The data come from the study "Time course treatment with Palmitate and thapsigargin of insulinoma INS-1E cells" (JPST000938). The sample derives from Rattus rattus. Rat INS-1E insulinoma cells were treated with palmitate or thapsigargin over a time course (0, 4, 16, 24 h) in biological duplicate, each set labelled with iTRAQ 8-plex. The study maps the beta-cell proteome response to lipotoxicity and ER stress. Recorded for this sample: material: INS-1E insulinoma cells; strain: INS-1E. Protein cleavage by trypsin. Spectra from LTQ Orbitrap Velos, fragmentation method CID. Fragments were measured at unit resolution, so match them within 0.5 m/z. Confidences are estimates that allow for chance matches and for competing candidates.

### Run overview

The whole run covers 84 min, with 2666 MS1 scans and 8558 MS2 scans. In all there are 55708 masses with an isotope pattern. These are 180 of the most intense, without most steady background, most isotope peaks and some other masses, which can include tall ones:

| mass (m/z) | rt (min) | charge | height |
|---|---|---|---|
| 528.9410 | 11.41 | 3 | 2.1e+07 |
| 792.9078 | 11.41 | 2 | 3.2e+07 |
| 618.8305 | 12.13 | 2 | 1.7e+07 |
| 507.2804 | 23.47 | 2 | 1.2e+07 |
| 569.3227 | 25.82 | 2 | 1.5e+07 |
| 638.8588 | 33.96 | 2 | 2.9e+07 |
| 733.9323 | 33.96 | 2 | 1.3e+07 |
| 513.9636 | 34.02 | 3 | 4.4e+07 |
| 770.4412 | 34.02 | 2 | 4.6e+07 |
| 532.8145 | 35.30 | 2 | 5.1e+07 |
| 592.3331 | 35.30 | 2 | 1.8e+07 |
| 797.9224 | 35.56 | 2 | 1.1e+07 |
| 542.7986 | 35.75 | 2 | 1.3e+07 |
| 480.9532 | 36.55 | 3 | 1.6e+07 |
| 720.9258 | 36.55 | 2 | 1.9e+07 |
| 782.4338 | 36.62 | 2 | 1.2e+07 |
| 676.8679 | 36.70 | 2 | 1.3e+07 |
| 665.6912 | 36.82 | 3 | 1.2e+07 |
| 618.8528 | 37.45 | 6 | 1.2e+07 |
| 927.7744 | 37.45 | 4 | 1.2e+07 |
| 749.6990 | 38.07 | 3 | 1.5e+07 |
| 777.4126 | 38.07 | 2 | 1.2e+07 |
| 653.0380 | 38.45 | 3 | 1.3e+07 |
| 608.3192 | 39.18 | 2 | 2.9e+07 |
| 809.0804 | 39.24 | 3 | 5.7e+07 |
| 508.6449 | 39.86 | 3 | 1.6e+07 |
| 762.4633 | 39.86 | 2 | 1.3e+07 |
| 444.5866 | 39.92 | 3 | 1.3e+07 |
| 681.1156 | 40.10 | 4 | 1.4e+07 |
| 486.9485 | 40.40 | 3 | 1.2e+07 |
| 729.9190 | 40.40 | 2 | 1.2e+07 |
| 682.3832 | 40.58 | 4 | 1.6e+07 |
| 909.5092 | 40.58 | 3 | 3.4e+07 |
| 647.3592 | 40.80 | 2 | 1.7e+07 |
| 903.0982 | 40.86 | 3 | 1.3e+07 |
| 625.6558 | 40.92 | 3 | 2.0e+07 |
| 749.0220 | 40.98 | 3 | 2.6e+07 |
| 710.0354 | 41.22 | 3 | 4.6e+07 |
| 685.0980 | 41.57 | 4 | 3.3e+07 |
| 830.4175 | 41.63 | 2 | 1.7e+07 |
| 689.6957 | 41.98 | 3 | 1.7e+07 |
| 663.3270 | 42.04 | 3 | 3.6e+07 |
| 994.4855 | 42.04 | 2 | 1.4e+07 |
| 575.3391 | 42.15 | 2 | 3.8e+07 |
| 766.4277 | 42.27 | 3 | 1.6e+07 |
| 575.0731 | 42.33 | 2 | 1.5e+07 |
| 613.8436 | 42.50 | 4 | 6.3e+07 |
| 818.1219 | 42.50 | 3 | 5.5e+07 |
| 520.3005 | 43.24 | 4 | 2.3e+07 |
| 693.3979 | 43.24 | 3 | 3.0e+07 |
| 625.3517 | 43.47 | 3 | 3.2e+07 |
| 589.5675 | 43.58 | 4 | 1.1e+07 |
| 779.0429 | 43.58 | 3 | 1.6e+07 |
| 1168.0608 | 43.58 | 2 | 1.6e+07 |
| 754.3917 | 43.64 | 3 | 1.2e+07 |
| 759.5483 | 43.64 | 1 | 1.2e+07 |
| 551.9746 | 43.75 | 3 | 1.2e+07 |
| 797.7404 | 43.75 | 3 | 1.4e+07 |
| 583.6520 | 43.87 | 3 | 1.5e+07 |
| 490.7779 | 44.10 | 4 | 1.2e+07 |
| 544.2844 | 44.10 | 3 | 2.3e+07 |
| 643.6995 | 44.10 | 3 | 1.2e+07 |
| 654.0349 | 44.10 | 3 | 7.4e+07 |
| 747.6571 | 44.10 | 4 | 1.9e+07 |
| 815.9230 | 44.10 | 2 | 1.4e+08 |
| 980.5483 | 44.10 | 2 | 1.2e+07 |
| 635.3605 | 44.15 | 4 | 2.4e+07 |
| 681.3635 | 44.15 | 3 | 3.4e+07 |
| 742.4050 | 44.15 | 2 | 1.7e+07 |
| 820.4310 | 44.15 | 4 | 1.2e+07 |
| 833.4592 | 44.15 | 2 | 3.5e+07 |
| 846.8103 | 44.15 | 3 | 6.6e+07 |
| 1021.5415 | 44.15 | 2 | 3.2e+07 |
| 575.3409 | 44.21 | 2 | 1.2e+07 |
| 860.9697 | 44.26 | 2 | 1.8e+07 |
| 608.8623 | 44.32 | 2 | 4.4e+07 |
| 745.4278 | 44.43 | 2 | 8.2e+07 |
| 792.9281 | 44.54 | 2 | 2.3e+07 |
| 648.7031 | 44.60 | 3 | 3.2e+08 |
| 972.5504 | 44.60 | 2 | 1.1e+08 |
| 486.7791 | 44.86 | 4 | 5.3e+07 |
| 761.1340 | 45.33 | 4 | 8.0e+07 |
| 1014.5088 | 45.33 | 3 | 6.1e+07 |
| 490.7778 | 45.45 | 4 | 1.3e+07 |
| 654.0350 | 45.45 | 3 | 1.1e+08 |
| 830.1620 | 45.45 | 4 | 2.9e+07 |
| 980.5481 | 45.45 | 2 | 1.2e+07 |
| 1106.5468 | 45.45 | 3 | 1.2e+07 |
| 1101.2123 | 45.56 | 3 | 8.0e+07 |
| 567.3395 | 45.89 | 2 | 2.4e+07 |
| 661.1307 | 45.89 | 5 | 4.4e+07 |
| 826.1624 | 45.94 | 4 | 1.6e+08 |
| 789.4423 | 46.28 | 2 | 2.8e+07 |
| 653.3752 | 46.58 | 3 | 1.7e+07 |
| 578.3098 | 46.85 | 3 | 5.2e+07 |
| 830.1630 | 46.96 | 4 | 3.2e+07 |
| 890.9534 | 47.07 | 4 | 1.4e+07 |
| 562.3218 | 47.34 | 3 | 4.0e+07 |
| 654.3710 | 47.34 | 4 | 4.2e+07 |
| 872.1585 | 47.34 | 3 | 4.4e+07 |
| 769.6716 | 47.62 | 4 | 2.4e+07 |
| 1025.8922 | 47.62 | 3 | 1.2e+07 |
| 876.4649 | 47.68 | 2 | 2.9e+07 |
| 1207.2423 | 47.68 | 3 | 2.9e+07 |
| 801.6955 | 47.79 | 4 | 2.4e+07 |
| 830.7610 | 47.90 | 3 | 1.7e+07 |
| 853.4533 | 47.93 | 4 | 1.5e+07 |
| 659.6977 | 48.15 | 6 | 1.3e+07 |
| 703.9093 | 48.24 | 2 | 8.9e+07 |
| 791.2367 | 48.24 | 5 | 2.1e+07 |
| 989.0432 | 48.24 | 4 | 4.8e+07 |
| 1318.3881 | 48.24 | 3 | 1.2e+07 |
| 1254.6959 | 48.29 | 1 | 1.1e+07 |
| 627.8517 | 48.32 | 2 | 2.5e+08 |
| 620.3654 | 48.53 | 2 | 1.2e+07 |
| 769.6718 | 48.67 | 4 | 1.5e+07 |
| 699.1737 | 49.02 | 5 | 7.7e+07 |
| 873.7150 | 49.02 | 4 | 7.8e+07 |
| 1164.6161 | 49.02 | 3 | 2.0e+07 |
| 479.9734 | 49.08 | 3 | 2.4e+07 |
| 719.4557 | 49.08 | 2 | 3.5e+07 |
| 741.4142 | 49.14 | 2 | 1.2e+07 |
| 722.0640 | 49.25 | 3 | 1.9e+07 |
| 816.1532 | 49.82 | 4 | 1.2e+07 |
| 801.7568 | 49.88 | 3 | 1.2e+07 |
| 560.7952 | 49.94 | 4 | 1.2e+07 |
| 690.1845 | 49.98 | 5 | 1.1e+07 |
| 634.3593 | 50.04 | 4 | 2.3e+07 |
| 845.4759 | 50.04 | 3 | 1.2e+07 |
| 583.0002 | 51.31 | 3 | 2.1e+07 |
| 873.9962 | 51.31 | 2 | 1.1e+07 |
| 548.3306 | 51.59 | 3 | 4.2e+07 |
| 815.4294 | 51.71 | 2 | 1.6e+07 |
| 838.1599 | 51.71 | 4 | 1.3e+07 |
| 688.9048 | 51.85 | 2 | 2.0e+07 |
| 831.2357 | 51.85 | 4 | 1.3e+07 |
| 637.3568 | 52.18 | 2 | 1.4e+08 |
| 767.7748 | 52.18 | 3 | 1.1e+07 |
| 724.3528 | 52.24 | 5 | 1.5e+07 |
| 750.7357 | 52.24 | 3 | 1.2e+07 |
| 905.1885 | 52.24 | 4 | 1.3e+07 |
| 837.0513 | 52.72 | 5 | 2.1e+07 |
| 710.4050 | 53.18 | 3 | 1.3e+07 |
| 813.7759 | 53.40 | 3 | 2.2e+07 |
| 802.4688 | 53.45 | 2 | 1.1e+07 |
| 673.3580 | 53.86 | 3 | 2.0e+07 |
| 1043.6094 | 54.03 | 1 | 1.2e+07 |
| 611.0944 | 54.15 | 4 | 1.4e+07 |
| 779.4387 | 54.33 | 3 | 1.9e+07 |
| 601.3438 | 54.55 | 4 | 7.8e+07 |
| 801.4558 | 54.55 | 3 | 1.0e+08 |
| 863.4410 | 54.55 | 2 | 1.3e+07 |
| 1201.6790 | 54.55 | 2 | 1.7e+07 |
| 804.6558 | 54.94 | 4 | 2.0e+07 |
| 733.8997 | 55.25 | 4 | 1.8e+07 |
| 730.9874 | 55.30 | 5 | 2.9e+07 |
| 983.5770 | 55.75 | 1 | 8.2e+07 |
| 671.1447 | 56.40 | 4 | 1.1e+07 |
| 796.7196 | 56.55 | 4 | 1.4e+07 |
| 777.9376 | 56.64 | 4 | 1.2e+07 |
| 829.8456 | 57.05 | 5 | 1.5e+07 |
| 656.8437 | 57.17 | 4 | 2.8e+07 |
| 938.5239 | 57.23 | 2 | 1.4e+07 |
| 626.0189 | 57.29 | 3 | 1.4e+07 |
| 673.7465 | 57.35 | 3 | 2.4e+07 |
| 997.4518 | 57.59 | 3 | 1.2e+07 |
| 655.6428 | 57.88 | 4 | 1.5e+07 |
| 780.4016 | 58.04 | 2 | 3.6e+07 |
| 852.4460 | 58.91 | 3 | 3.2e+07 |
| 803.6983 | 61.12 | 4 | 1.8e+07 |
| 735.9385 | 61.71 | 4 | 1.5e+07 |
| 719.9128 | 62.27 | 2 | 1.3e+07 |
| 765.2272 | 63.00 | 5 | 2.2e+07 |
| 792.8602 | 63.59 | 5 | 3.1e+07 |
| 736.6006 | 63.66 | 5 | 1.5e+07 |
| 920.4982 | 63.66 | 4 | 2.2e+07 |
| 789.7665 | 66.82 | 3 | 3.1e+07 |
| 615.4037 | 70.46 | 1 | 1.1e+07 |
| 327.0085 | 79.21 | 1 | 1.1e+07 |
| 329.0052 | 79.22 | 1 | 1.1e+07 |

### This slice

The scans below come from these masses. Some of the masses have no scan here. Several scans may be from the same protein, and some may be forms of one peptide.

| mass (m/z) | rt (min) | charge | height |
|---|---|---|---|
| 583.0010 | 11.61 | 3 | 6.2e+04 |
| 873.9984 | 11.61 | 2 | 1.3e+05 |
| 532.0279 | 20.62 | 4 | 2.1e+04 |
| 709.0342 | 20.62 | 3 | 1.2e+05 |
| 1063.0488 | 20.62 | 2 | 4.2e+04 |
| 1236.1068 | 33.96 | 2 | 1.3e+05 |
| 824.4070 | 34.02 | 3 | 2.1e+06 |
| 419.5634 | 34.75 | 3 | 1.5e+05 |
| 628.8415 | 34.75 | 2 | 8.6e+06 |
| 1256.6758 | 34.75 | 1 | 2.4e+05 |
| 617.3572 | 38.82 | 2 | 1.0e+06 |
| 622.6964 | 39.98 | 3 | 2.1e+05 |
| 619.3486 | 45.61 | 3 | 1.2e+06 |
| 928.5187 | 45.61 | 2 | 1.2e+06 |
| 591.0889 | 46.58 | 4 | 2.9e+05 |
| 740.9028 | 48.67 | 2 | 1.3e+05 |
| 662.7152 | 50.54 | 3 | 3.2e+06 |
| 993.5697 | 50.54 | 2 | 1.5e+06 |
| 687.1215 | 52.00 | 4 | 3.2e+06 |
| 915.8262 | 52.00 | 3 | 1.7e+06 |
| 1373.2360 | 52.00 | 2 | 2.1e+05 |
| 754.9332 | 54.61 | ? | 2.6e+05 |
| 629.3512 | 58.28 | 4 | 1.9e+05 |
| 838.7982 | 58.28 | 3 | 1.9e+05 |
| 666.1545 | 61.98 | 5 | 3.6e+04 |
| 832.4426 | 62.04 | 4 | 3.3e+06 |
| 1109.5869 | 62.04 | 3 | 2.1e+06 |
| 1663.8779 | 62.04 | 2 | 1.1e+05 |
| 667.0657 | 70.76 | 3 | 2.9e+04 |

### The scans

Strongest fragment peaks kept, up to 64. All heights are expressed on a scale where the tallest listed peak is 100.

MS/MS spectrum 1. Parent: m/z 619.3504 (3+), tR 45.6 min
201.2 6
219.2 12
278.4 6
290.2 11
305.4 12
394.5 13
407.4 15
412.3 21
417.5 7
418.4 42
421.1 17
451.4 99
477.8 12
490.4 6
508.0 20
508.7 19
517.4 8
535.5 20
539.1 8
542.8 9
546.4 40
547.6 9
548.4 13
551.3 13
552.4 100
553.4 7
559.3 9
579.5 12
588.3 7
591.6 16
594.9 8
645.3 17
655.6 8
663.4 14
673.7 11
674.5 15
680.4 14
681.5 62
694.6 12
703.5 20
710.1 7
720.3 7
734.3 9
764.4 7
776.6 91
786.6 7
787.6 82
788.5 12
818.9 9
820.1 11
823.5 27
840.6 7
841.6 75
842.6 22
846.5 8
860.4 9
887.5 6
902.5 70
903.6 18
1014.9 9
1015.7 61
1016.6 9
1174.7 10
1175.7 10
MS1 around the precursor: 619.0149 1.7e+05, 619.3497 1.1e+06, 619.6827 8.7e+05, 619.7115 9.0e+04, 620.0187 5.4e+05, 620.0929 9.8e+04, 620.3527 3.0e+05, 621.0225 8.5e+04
Fragment ions: 451.4 = y1; 552.4 = y2; 681.5 = y3; 841.6 = y4; 477.8 = y5++; 418.4 = b1; 546.4 = b2; 674.5 = b4; 787.6 = b5; 394.5 = b5++; 902.5 = b6; 1015.7 = b7; 508.7 = b7++; 1175.7 = b8; 588.3 = b8++; 703.5 = b10++; 663.4 = y3-H2O; 823.5 = y4-H2O; 579.5 = b8-H2O++; 694.6 = b10-H2O++; 535.5 = y6++ or y2-NH3; 547.6 = b2 isotope; 553.4 = y2 isotope; 788.5 = b5 isotope; 842.6 = y4 isotope; 903.6 = b6 isotope; 1016.6 = b7 isotope
Likeliest peptide: (itraq8)-LQAGIDLC(cam)ETK(itraq8), 0.99

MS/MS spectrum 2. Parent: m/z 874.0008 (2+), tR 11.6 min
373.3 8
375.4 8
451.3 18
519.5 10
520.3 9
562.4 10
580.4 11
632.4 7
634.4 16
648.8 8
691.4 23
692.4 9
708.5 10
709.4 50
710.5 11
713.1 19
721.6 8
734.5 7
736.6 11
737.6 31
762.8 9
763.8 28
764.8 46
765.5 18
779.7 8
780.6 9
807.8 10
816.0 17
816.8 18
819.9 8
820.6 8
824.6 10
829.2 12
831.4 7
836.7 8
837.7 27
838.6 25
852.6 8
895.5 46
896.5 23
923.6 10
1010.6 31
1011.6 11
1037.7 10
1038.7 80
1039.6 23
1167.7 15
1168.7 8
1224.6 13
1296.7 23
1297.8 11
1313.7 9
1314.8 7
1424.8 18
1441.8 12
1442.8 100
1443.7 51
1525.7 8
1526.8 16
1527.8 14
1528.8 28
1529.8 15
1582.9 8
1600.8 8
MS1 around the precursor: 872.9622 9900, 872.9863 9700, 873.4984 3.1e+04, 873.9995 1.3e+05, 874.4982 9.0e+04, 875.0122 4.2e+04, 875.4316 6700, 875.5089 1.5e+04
Fragment ions: 451.3 = y1; 580.4 = y2; 709.4 = y3; 895.5 = y5; 1010.6 = y6; 737.6 = b1; 852.6 = b2; 923.6 = b3; 1038.7 = b4; 1167.7 = b5; 1296.7 = b6; 562.4 = y2-H2O; 691.4 = y3-H2O; 824.6 = a2; 710.5 = y3 isotope; 896.5 = y5 isotope; 1011.6 = y6 isotope; 1039.6 = b4 isotope; 1168.7 = b5 isotope; 1297.8 = b6 isotope
Likeliest peptide: (itraq8)-K(itraq8)DADEEK(itraq8), 0.90

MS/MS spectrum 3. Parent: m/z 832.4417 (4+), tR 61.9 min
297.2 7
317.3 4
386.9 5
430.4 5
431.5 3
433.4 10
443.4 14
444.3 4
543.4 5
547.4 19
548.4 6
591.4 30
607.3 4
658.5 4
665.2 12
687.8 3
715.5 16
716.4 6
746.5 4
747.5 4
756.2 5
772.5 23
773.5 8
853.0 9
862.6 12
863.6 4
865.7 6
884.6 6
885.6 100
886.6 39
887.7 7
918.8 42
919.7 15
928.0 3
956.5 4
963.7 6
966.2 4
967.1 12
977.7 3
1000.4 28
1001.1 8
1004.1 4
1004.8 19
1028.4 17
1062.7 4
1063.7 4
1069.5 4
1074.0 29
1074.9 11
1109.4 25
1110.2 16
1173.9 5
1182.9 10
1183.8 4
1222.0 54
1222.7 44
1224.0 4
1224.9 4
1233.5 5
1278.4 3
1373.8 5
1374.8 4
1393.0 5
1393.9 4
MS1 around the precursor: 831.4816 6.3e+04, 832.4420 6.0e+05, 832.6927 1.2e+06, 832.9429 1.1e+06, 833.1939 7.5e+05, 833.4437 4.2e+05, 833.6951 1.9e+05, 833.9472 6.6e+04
Fragment ions: 317.3 = y3; 430.4 = y4; 543.4 = y5; 658.5 = y6; 715.5 = y7; 862.6 = y8; 963.7 = y9; 1062.7 = y10; 1373.8 = y13; 756.2 = y14++; 918.8 = y17++; 1000.4 = y18++; 1074.0 = y19++; 1109.4 = y20++; 1222.0 = y22++; 1278.4 = y23++; 433.4 = b1; 547.4 = b2; 772.5 = b4; 885.6 = b5; 443.4 = b5++; 591.4 = b8++; 665.2 = b9++; 977.7 = b14++; 1182.9 = b18++; 1393.0 = b22++; 548.4 = b2 isotope; 716.4 = y7 isotope; 773.5 = b4 isotope; 863.6 = y8 isotope; 886.6 = b5 isotope; 1374.8 = y13 isotope
Likeliest peptide: (itraq8)-QNPQLPQAFYPVEHPVDVTFGDILAAR, 0.99

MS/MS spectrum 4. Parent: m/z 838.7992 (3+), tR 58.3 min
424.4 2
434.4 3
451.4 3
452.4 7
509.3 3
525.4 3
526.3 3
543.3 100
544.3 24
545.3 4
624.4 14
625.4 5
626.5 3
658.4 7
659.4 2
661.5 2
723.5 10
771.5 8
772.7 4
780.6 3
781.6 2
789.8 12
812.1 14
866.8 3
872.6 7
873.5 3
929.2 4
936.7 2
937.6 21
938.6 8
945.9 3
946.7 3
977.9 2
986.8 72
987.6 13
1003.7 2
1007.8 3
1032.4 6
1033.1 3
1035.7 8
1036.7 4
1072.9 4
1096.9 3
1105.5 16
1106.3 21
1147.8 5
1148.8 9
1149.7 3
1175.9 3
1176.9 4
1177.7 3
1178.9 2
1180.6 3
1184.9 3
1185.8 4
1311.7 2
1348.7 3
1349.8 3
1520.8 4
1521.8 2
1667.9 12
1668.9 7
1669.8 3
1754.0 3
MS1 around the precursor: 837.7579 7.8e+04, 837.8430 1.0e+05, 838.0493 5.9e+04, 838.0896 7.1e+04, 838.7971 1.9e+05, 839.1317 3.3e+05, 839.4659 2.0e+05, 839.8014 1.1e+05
Fragment ions: 543.3 = y5; 658.4 = y6; 771.5 = y7; 789.8 = y11++; 1003.7 = y15++; 452.4 = b1; 509.3 = b2; 624.4 = b3; 723.5 = b4; 937.6 = b6; 1311.7 = b9; 872.6 = b10++; 929.2 = b11++; 986.8 = b12++; 525.4 = y5-H2O; 1185.8 = y8-H2O; 1180.6 = b8-H2O; 424.4 = a1; 544.3 = y5 isotope; 625.4 = b3 isotope; 659.4 = y6 isotope; 772.7 = y7 isotope; 938.6 = b6 isotope
Likeliest peptide: (itraq8)-FGDVVDC(cam)TLK(itraq8)LDPITGR, 0.99

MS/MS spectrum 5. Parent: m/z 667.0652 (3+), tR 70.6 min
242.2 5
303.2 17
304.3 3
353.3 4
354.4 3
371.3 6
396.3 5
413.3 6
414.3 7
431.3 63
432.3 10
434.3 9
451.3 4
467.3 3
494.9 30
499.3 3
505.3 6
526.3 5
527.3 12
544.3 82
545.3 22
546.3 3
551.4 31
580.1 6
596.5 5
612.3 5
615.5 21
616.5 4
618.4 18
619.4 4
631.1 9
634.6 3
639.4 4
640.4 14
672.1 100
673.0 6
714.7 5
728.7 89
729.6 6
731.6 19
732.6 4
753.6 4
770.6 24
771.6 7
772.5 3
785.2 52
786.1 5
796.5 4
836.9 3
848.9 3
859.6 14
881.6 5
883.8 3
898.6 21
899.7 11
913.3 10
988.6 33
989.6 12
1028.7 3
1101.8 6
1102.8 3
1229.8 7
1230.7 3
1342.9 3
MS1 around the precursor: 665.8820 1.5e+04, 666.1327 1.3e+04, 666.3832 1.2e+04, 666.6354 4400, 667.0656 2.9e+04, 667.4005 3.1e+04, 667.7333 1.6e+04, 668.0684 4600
Fragment ions: 303.2 = y2; 431.3 = y3; 544.3 = y4; 770.6 = y6; 898.6 = y7; 434.3 = b1; 505.3 = b2; 618.4 = b3; 731.6 = b4; 859.6 = b5; 988.6 = b6; 494.9 = b6++; 1101.8 = b7; 551.4 = b7++; 1229.8 = b8; 615.5 = b8++; 1342.9 = b9; 672.1 = b9++; 728.7 = b10++; 785.2 = b11++; 913.3 = b13++; 413.3 = y3-H2O; 414.3 = y3-NH3; 526.3 = y4-H2O; 527.3 = y4-NH3; 640.4 = y5-NH3; 753.6 = y6-NH3; 432.3 = y3 isotope; 545.3 = y4 isotope; 619.4 = b3 isotope; 732.6 = b4 isotope; 771.6 = y6 isotope; 899.7 = y7 isotope; 989.6 = b6 isotope; 1102.8 = b7 isotope; 1230.7 = b8 isotope
Likeliest peptide: (itraq8)-EALLQELQLIIQQR, 0.99

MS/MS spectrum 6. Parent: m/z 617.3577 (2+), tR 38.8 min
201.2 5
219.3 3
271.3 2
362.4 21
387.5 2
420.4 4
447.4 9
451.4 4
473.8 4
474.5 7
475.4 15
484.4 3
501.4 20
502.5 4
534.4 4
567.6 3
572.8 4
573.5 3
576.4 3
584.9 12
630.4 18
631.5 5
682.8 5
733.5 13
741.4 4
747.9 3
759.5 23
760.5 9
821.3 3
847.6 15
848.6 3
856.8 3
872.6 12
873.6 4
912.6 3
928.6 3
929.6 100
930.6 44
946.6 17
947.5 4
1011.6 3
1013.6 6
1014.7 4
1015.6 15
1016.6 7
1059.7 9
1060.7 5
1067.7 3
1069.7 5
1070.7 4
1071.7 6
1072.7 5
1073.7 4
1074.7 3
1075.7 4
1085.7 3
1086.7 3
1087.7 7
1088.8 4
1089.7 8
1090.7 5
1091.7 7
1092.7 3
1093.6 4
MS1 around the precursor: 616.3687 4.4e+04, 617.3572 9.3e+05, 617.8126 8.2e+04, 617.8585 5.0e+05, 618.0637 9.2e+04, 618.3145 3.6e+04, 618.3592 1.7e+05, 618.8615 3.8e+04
Fragment ions: 387.5 = y3; 501.4 = y4; 630.4 = y5; 759.5 = y6; 872.6 = y7; 362.4 = b1; 475.4 = b2; 733.5 = b4; 847.6 = b5; 946.6 = b6; 1059.7 = b7; 271.3 = y2-NH3; 484.4 = y4-NH3; 928.6 = b6-H2O; 929.6 = b6-NH3; 447.4 = a2; 576.4 = a3; 502.5 = y4 isotope; 631.5 = y5 isotope; 760.5 = y6 isotope; 848.6 = b5 isotope; 873.6 = y7 isotope; 930.6 = b6-NH3 isotope; 947.5 = b6 isotope; 1060.7 = b7 isotope
Likeliest peptide: (itraq8)-GIEENVLR, 0.99

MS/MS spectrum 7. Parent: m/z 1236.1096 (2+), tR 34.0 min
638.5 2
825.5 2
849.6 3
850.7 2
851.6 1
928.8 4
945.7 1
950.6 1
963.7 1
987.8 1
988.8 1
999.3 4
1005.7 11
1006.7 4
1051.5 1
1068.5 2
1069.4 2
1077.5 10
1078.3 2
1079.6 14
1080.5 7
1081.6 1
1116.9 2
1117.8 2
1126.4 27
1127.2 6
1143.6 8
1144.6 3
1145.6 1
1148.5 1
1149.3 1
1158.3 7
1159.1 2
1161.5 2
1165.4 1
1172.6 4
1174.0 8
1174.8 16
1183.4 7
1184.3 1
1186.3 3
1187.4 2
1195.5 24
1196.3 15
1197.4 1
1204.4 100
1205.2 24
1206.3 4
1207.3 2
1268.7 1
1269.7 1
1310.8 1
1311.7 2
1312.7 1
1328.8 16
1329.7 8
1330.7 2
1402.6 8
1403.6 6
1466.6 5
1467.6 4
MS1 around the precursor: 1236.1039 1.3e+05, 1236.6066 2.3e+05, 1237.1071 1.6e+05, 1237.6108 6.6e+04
Fragment ions: 638.5 = y6; 1005.7 = y10; 1328.8 = y13; 928.8 = y19++; 1077.5 = y22++; 1143.6 = b11; 1466.6 = b14; 1117.8 = y11-NH3; 1311.7 = y13-NH3; 1126.4 = b11-NH3; 1006.7 = y10 isotope; 1127.2 = b11-NH3 isotope; 1144.6 = b11 isotope; 1312.7 = y13-NH3 isotope; 1329.7 = y13 isotope; 1467.6 = b14 isotope
Likeliest peptide: (ac)-M(ox)EAPERAGGGEPPEPGGRPVLGPR, 0.90

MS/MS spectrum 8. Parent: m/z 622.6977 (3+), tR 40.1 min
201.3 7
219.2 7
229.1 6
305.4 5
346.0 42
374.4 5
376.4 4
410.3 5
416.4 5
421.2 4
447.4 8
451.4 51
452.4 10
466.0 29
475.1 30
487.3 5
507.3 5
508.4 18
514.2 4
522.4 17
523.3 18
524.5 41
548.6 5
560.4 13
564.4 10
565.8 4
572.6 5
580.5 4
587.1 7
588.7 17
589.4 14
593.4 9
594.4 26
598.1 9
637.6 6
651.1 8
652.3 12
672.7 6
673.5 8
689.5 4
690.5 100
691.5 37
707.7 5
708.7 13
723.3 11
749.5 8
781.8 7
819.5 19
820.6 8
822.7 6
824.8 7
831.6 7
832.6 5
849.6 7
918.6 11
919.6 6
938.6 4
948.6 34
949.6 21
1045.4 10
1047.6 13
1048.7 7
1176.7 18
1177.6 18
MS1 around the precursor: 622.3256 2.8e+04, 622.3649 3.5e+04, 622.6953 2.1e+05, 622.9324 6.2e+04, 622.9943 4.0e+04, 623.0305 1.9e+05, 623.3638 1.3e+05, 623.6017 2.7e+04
Fragment ions: 451.4 = y1; 522.4 = y2; 593.4 = y3; 690.5 = y4; 346.0 = y4++; 819.5 = y5; 410.3 = y5++; 918.6 = y6; 376.4 = b1; 447.4 = b2; 560.4 = b3; 849.6 = b6; 948.6 = b7; 475.1 = b7++; 1047.6 = b8; 524.5 = b8++; 1176.7 = b9; 588.7 = b9++; 637.6 = b10++; 708.7 = b12++; 831.6 = b6-H2O; 416.4 = b6-H2O++; 466.0 = b7-H2O++; 452.4 = y1 isotope; 691.5 = y4 isotope; 820.6 = y5 isotope; 832.6 = b6-H2O isotope; 919.6 = y6 isotope; 949.6 = b7 isotope; 1048.7 = b8 isotope
Likeliest peptide: (itraq8)-AAISDSVVEPAAK(itraq8), 0.99

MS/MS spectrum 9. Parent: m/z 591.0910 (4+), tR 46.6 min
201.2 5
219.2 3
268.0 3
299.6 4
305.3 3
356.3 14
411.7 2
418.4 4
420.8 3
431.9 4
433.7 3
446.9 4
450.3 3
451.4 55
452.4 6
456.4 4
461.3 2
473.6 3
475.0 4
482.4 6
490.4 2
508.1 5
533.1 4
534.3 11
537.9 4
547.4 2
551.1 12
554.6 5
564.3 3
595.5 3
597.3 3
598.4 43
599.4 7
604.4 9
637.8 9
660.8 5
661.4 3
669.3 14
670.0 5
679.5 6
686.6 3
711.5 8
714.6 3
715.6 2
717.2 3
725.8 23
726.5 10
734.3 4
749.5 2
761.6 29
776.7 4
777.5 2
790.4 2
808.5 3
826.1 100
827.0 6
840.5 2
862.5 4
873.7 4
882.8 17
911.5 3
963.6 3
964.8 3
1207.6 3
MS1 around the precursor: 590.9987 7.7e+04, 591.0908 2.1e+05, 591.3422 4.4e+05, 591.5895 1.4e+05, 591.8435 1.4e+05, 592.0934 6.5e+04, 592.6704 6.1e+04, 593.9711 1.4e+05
Fragment ions: 451.4 = y1; 598.4 = y2; 711.5 = y3; 356.3 = y3++; 840.5 = y4; 911.5 = y5; 669.3 = b6++; 725.8 = b7++; 761.6 = b8++; 826.1 = b9++; 882.8 = b10++; 452.4 = y1 isotope; 599.4 = y2 isotope
Likeliest peptide: (itraq8)-EK(itraq8)LENDIAEIM(ox)K(itraq8), 0.99

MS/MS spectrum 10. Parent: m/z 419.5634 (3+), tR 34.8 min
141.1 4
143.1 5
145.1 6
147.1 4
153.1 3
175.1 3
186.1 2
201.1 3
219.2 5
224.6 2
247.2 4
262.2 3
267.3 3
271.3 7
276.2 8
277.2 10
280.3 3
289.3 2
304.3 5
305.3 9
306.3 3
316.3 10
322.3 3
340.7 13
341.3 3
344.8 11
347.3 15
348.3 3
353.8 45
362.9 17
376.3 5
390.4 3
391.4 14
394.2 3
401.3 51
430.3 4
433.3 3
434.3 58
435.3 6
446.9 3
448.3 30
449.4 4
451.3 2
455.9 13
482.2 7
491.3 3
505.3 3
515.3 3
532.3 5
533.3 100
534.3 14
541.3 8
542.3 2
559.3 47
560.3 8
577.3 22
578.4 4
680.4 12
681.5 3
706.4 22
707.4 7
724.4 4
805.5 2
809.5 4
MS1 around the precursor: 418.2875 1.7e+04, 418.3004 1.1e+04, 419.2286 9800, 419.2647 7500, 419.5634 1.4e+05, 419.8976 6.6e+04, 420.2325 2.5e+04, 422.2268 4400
Fragment ions: 175.1 = y1; 276.2 = y2; 347.3 = y3; 448.3 = y4; 577.3 = y5; 289.3 = y5++; 724.4 = y6; 362.9 = y6++; 434.3 = b1; 533.3 = b2; 680.4 = b3; 340.7 = b3++; 809.5 = b4; 455.9 = b5++; 491.3 = b6++; 706.4 = y6-H2O; 353.8 = y6-H2O++; 435.3 = b1 isotope; 449.4 = y4 isotope; 534.3 = b2 isotope; 578.4 = y5 isotope; 681.5 = b3 isotope; 707.4 = y6-H2O isotope
Likeliest peptide: (itraq8)-EVFETATR, 0.99

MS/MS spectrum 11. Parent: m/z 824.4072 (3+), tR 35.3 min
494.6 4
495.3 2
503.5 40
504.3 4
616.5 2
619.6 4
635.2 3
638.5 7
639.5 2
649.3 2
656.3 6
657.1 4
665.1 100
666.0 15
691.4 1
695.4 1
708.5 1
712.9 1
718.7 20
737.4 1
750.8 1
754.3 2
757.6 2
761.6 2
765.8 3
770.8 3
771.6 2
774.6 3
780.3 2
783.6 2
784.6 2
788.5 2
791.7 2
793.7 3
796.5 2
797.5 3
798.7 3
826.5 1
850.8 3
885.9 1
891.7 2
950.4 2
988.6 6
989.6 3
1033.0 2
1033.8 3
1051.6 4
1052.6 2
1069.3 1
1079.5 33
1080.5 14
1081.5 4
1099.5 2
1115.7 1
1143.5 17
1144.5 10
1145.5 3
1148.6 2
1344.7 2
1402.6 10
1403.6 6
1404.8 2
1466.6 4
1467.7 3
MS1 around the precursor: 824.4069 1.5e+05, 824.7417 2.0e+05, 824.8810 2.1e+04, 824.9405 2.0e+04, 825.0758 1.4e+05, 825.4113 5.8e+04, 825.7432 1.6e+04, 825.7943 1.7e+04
The same neutral mass as scan 7, in a different charge state. Shared peaks include that scan's b11, b14 and y6.
Fragment ions: 638.5 = y6; 503.5 = y10++; 665.1 = y13++; 850.8 = y18++; 718.7 = y22+++; 1143.5 = b11; 1466.6 = b14; 988.6 = y10-NH3; 639.5 = y6 isotope; 989.6 = y10-NH3 isotope; 1144.5 = b11 isotope; 1467.7 = b14 isotope
Likeliest peptide: (ac)-M(ox)EAPERAGGGEPPEPGGRPVLGPR, 0.90

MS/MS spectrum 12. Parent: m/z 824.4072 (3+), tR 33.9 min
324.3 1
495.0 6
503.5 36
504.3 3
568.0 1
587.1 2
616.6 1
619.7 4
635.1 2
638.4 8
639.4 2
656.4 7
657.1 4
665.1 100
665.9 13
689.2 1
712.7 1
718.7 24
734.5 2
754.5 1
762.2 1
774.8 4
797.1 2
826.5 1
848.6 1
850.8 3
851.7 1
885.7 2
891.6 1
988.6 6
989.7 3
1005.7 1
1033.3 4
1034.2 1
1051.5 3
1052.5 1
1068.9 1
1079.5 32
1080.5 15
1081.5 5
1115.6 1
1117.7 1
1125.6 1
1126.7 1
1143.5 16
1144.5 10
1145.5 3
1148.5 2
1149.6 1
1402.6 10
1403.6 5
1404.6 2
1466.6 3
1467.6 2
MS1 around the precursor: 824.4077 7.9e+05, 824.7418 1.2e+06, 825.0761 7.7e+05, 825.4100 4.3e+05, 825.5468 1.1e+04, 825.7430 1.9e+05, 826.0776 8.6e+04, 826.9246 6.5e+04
Same precursor as scan 11. Shared peaks include that scan's b11, b14, y6, y10++, y13++, y18++ and y22+++.
Fragment ions: 638.4 = y6; 503.5 = y10++; 665.1 = y13++; 850.8 = y18++; 619.7 = y19+++; 718.7 = y22+++; 1143.5 = b11; 1466.6 = b14; 988.6 = y10-NH3; 639.4 = y6 isotope; 989.7 = y10-NH3 isotope; 1144.5 = b11 isotope; 1467.6 = b14 isotope
Likeliest peptide: (ac)-M(ox)EAPERAGGGEPPEPGGRPVLGPR, 0.90

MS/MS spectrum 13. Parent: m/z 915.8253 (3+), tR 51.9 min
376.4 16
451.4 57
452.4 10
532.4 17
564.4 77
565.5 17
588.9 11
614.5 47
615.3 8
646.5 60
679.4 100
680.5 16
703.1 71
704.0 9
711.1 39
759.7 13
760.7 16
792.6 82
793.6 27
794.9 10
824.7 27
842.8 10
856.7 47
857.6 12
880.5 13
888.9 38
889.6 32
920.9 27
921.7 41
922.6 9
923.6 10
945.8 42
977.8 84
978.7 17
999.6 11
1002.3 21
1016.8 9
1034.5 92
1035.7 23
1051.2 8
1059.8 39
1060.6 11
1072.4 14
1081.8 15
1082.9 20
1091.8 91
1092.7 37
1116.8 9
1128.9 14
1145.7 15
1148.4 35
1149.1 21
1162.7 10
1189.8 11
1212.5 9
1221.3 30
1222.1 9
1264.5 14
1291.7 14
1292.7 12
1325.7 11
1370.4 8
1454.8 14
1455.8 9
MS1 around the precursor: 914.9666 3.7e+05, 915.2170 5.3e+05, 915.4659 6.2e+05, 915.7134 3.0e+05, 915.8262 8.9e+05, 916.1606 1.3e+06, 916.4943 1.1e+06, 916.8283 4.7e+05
Fragment ions: 451.4 = y1; 564.4 = y2; 1034.5 = y6; 1162.7 = y7; 1325.7 = y8; 1454.8 = y9; 376.4 = b1; 588.9 = b7++; 1291.7 = b8; 646.5 = b8++; 711.1 = b9++; 856.7 = b11++; 920.9 = b12++; 977.8 = b13++; 1091.8 = b15++; 1148.4 = b16++; 1145.7 = y7-NH3; 532.4 = b2 or b6++; 679.4 = y3 or b3; 792.6 = y4 or b10++; 452.4 = y1 isotope; 565.5 = y2 isotope; 1035.7 = y6 isotope; 1292.7 = b8 isotope; 1455.8 = y9 isotope
Likeliest peptide: (itraq8)-ARM(ox)QQQLDEYQELLDIK(itraq8), 0.99

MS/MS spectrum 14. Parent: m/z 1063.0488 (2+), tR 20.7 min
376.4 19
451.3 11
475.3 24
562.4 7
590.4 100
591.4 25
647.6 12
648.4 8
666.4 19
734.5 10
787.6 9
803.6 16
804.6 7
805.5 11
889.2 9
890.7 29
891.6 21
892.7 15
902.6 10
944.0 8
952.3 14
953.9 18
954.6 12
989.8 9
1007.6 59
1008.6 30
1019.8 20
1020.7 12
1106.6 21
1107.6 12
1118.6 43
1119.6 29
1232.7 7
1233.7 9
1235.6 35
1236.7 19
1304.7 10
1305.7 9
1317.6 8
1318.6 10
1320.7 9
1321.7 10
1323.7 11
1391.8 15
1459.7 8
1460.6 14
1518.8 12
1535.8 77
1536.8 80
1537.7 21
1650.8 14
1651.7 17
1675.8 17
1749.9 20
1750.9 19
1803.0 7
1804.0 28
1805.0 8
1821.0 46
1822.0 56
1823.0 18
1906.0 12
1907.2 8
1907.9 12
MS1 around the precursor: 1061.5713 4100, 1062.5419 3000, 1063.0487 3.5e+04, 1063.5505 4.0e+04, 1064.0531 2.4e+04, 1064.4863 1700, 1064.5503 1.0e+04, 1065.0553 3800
Fragment ions: 451.3 = y1; 666.4 = y3; 803.6 = y4; 890.7 = y5; 1118.6 = y7; 1233.7 = y8; 1320.7 = y9; 1391.8 = y10; 1535.8 = y12; 1650.8 = y13; 1749.9 = y14; 376.4 = b1; 475.3 = b2; 590.4 = b3; 734.5 = b5; 805.5 = b6; 1007.6 = b8; 1106.6 = b9; 1235.6 = b10; 1459.7 = b12; 787.6 = b6-H2O; 1304.7 = b11-H2O; 1518.8 = y12-NH3 or a13; 591.4 = b3 isotope; 804.6 = y4 isotope; 891.6 = y5 isotope; 1008.6 = b8 isotope; 1107.6 = b9 isotope; 1119.6 = y7 isotope; 1236.7 = b10 isotope; 1305.7 = b11-H2O isotope; 1536.8 = y12 isotope; 1651.7 = y13 isotope; 1750.9 = y14 isotope
Likeliest peptide: (itraq8)-AVDGSASDVESHSQK(itraq8), 0.99

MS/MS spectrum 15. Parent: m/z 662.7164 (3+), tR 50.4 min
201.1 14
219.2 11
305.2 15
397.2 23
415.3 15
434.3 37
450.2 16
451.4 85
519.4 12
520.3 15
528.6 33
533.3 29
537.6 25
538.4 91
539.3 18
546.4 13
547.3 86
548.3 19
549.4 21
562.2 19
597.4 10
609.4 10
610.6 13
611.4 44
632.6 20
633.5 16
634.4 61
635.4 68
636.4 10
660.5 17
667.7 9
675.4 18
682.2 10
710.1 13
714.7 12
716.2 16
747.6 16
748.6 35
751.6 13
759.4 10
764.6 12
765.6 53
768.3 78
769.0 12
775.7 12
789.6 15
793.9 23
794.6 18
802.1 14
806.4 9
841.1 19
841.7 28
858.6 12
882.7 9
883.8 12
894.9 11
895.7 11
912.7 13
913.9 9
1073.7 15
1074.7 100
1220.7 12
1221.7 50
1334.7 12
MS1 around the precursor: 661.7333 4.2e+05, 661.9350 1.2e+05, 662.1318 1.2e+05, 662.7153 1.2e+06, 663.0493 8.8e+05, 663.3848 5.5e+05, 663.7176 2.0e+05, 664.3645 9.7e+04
Fragment ions: 451.4 = y1; 538.4 = y2; 765.6 = y4; 912.7 = y5; 434.3 = b1; 547.3 = b2; 660.5 = b3; 858.6 = b5; 1074.7 = b7; 1221.7 = b8; 611.4 = b8++; 1334.7 = b9; 634.4 = y3-H2O; 635.4 = y3-NH3; 716.2 = b10-H2O++; 519.4 = a2; 632.6 = a3; 768.3 = b11++ or y11-H2O++; 539.3 = y2 isotope; 548.3 = b2 isotope; 636.4 = y3-NH3 isotope
Likeliest peptide: (itraq8)-EIIPTSEFINSK(itraq8), 0.99

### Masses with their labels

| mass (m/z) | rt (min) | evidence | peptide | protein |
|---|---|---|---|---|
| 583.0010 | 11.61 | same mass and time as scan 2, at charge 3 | (itraq8)-K(itraq8)DADEEK(itraq8) | Clip1 |
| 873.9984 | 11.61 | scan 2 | (itraq8)-K(itraq8)DADEEK(itraq8) | Clip1 |
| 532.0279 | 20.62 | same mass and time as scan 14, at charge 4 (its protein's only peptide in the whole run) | (itraq8)-AVDGSASDVESHSQK(itraq8) | Rsf1 (rests on one peptide) |
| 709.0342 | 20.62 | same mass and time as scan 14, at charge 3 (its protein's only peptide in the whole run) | (itraq8)-AVDGSASDVESHSQK(itraq8) | Rsf1 (rests on one peptide) |
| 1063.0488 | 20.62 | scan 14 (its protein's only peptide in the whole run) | (itraq8)-AVDGSASDVESHSQK(itraq8) | Rsf1 (rests on one peptide) |
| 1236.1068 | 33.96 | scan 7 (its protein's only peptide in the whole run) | (ac)-M(ox)EAPERAGGGEPPEPGGRPVLGPR | Psme4 (rests on one peptide) |
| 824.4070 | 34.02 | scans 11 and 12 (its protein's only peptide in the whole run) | (ac)-M(ox)EAPERAGGGEPPEPGGRPVLGPR | Psme4 (rests on one peptide) |
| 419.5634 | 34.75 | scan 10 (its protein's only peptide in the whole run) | (itraq8)-EVFETATR | Rhob (rests on one peptide) |
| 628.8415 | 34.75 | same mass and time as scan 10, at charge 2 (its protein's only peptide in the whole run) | (itraq8)-EVFETATR | Rhob (rests on one peptide) |
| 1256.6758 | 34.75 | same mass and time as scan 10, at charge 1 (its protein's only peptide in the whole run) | (itraq8)-EVFETATR | Rhob (rests on one peptide) |
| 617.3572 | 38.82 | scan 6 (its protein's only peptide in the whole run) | (itraq8)-GIEENVLR | Nckap5l (rests on one peptide) |
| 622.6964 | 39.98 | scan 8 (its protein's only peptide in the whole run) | (itraq8)-AAISDSVVEPAAK(itraq8) | Vil1 (rests on one peptide) |
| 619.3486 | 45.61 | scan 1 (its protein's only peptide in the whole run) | (itraq8)-LQAGIDLC(cam)ETK(itraq8) | Asrgl1 (rests on one peptide) |
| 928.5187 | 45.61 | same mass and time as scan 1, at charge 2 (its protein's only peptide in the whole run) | (itraq8)-LQAGIDLC(cam)ETK(itraq8) | Asrgl1 (rests on one peptide) |
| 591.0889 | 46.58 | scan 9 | (itraq8)-EK(itraq8)LENDIAEIM(ox)K(itraq8) | Clip1 |
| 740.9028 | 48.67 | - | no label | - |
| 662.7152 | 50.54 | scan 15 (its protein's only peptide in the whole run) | (itraq8)-EIIPTSEFINSK(itraq8) | Trip12 (rests on one peptide) |
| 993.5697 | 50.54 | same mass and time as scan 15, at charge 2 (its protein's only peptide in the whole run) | (itraq8)-EIIPTSEFINSK(itraq8) | Trip12 (rests on one peptide) |
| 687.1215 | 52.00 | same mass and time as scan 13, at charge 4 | (itraq8)-ARM(ox)QQQLDEYQELLDIK(itraq8) | Lmna |
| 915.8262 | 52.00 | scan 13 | (itraq8)-ARM(ox)QQQLDEYQELLDIK(itraq8) | Lmna |
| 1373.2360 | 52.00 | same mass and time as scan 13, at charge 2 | (itraq8)-ARM(ox)QQQLDEYQELLDIK(itraq8) | Lmna |
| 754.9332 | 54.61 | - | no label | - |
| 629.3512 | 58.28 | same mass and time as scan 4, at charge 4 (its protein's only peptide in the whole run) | (itraq8)-FGDVVDC(cam)TLK(itraq8)LDPITGR | Hnrnpd (rests on one peptide) |
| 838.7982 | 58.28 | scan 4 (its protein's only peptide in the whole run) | (itraq8)-FGDVVDC(cam)TLK(itraq8)LDPITGR | Hnrnpd (rests on one peptide) |
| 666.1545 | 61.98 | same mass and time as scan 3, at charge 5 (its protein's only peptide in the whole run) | (itraq8)-QNPQLPQAFYPVEHPVDVTFGDILAAR | Pam (rests on one peptide) |
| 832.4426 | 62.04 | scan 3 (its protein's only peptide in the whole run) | (itraq8)-QNPQLPQAFYPVEHPVDVTFGDILAAR | Pam (rests on one peptide) |
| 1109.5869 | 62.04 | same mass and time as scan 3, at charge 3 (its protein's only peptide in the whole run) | (itraq8)-QNPQLPQAFYPVEHPVDVTFGDILAAR | Pam (rests on one peptide) |
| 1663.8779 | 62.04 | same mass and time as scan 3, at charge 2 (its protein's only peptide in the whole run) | (itraq8)-QNPQLPQAFYPVEHPVDVTFGDILAAR | Pam (rests on one peptide) |
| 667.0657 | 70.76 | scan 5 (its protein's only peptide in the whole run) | (itraq8)-EALLQELQLIIQQR | Wwc3 (rests on one peptide) |

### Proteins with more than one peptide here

- Scans 2 and 9: 2 peptides of CAP-Gly domain-containing linker protein 1 (Clip1, Q9JK25, Rattus norvegicus). These scans cover residues 797-808 and 1102-1108 of its 1320 residues.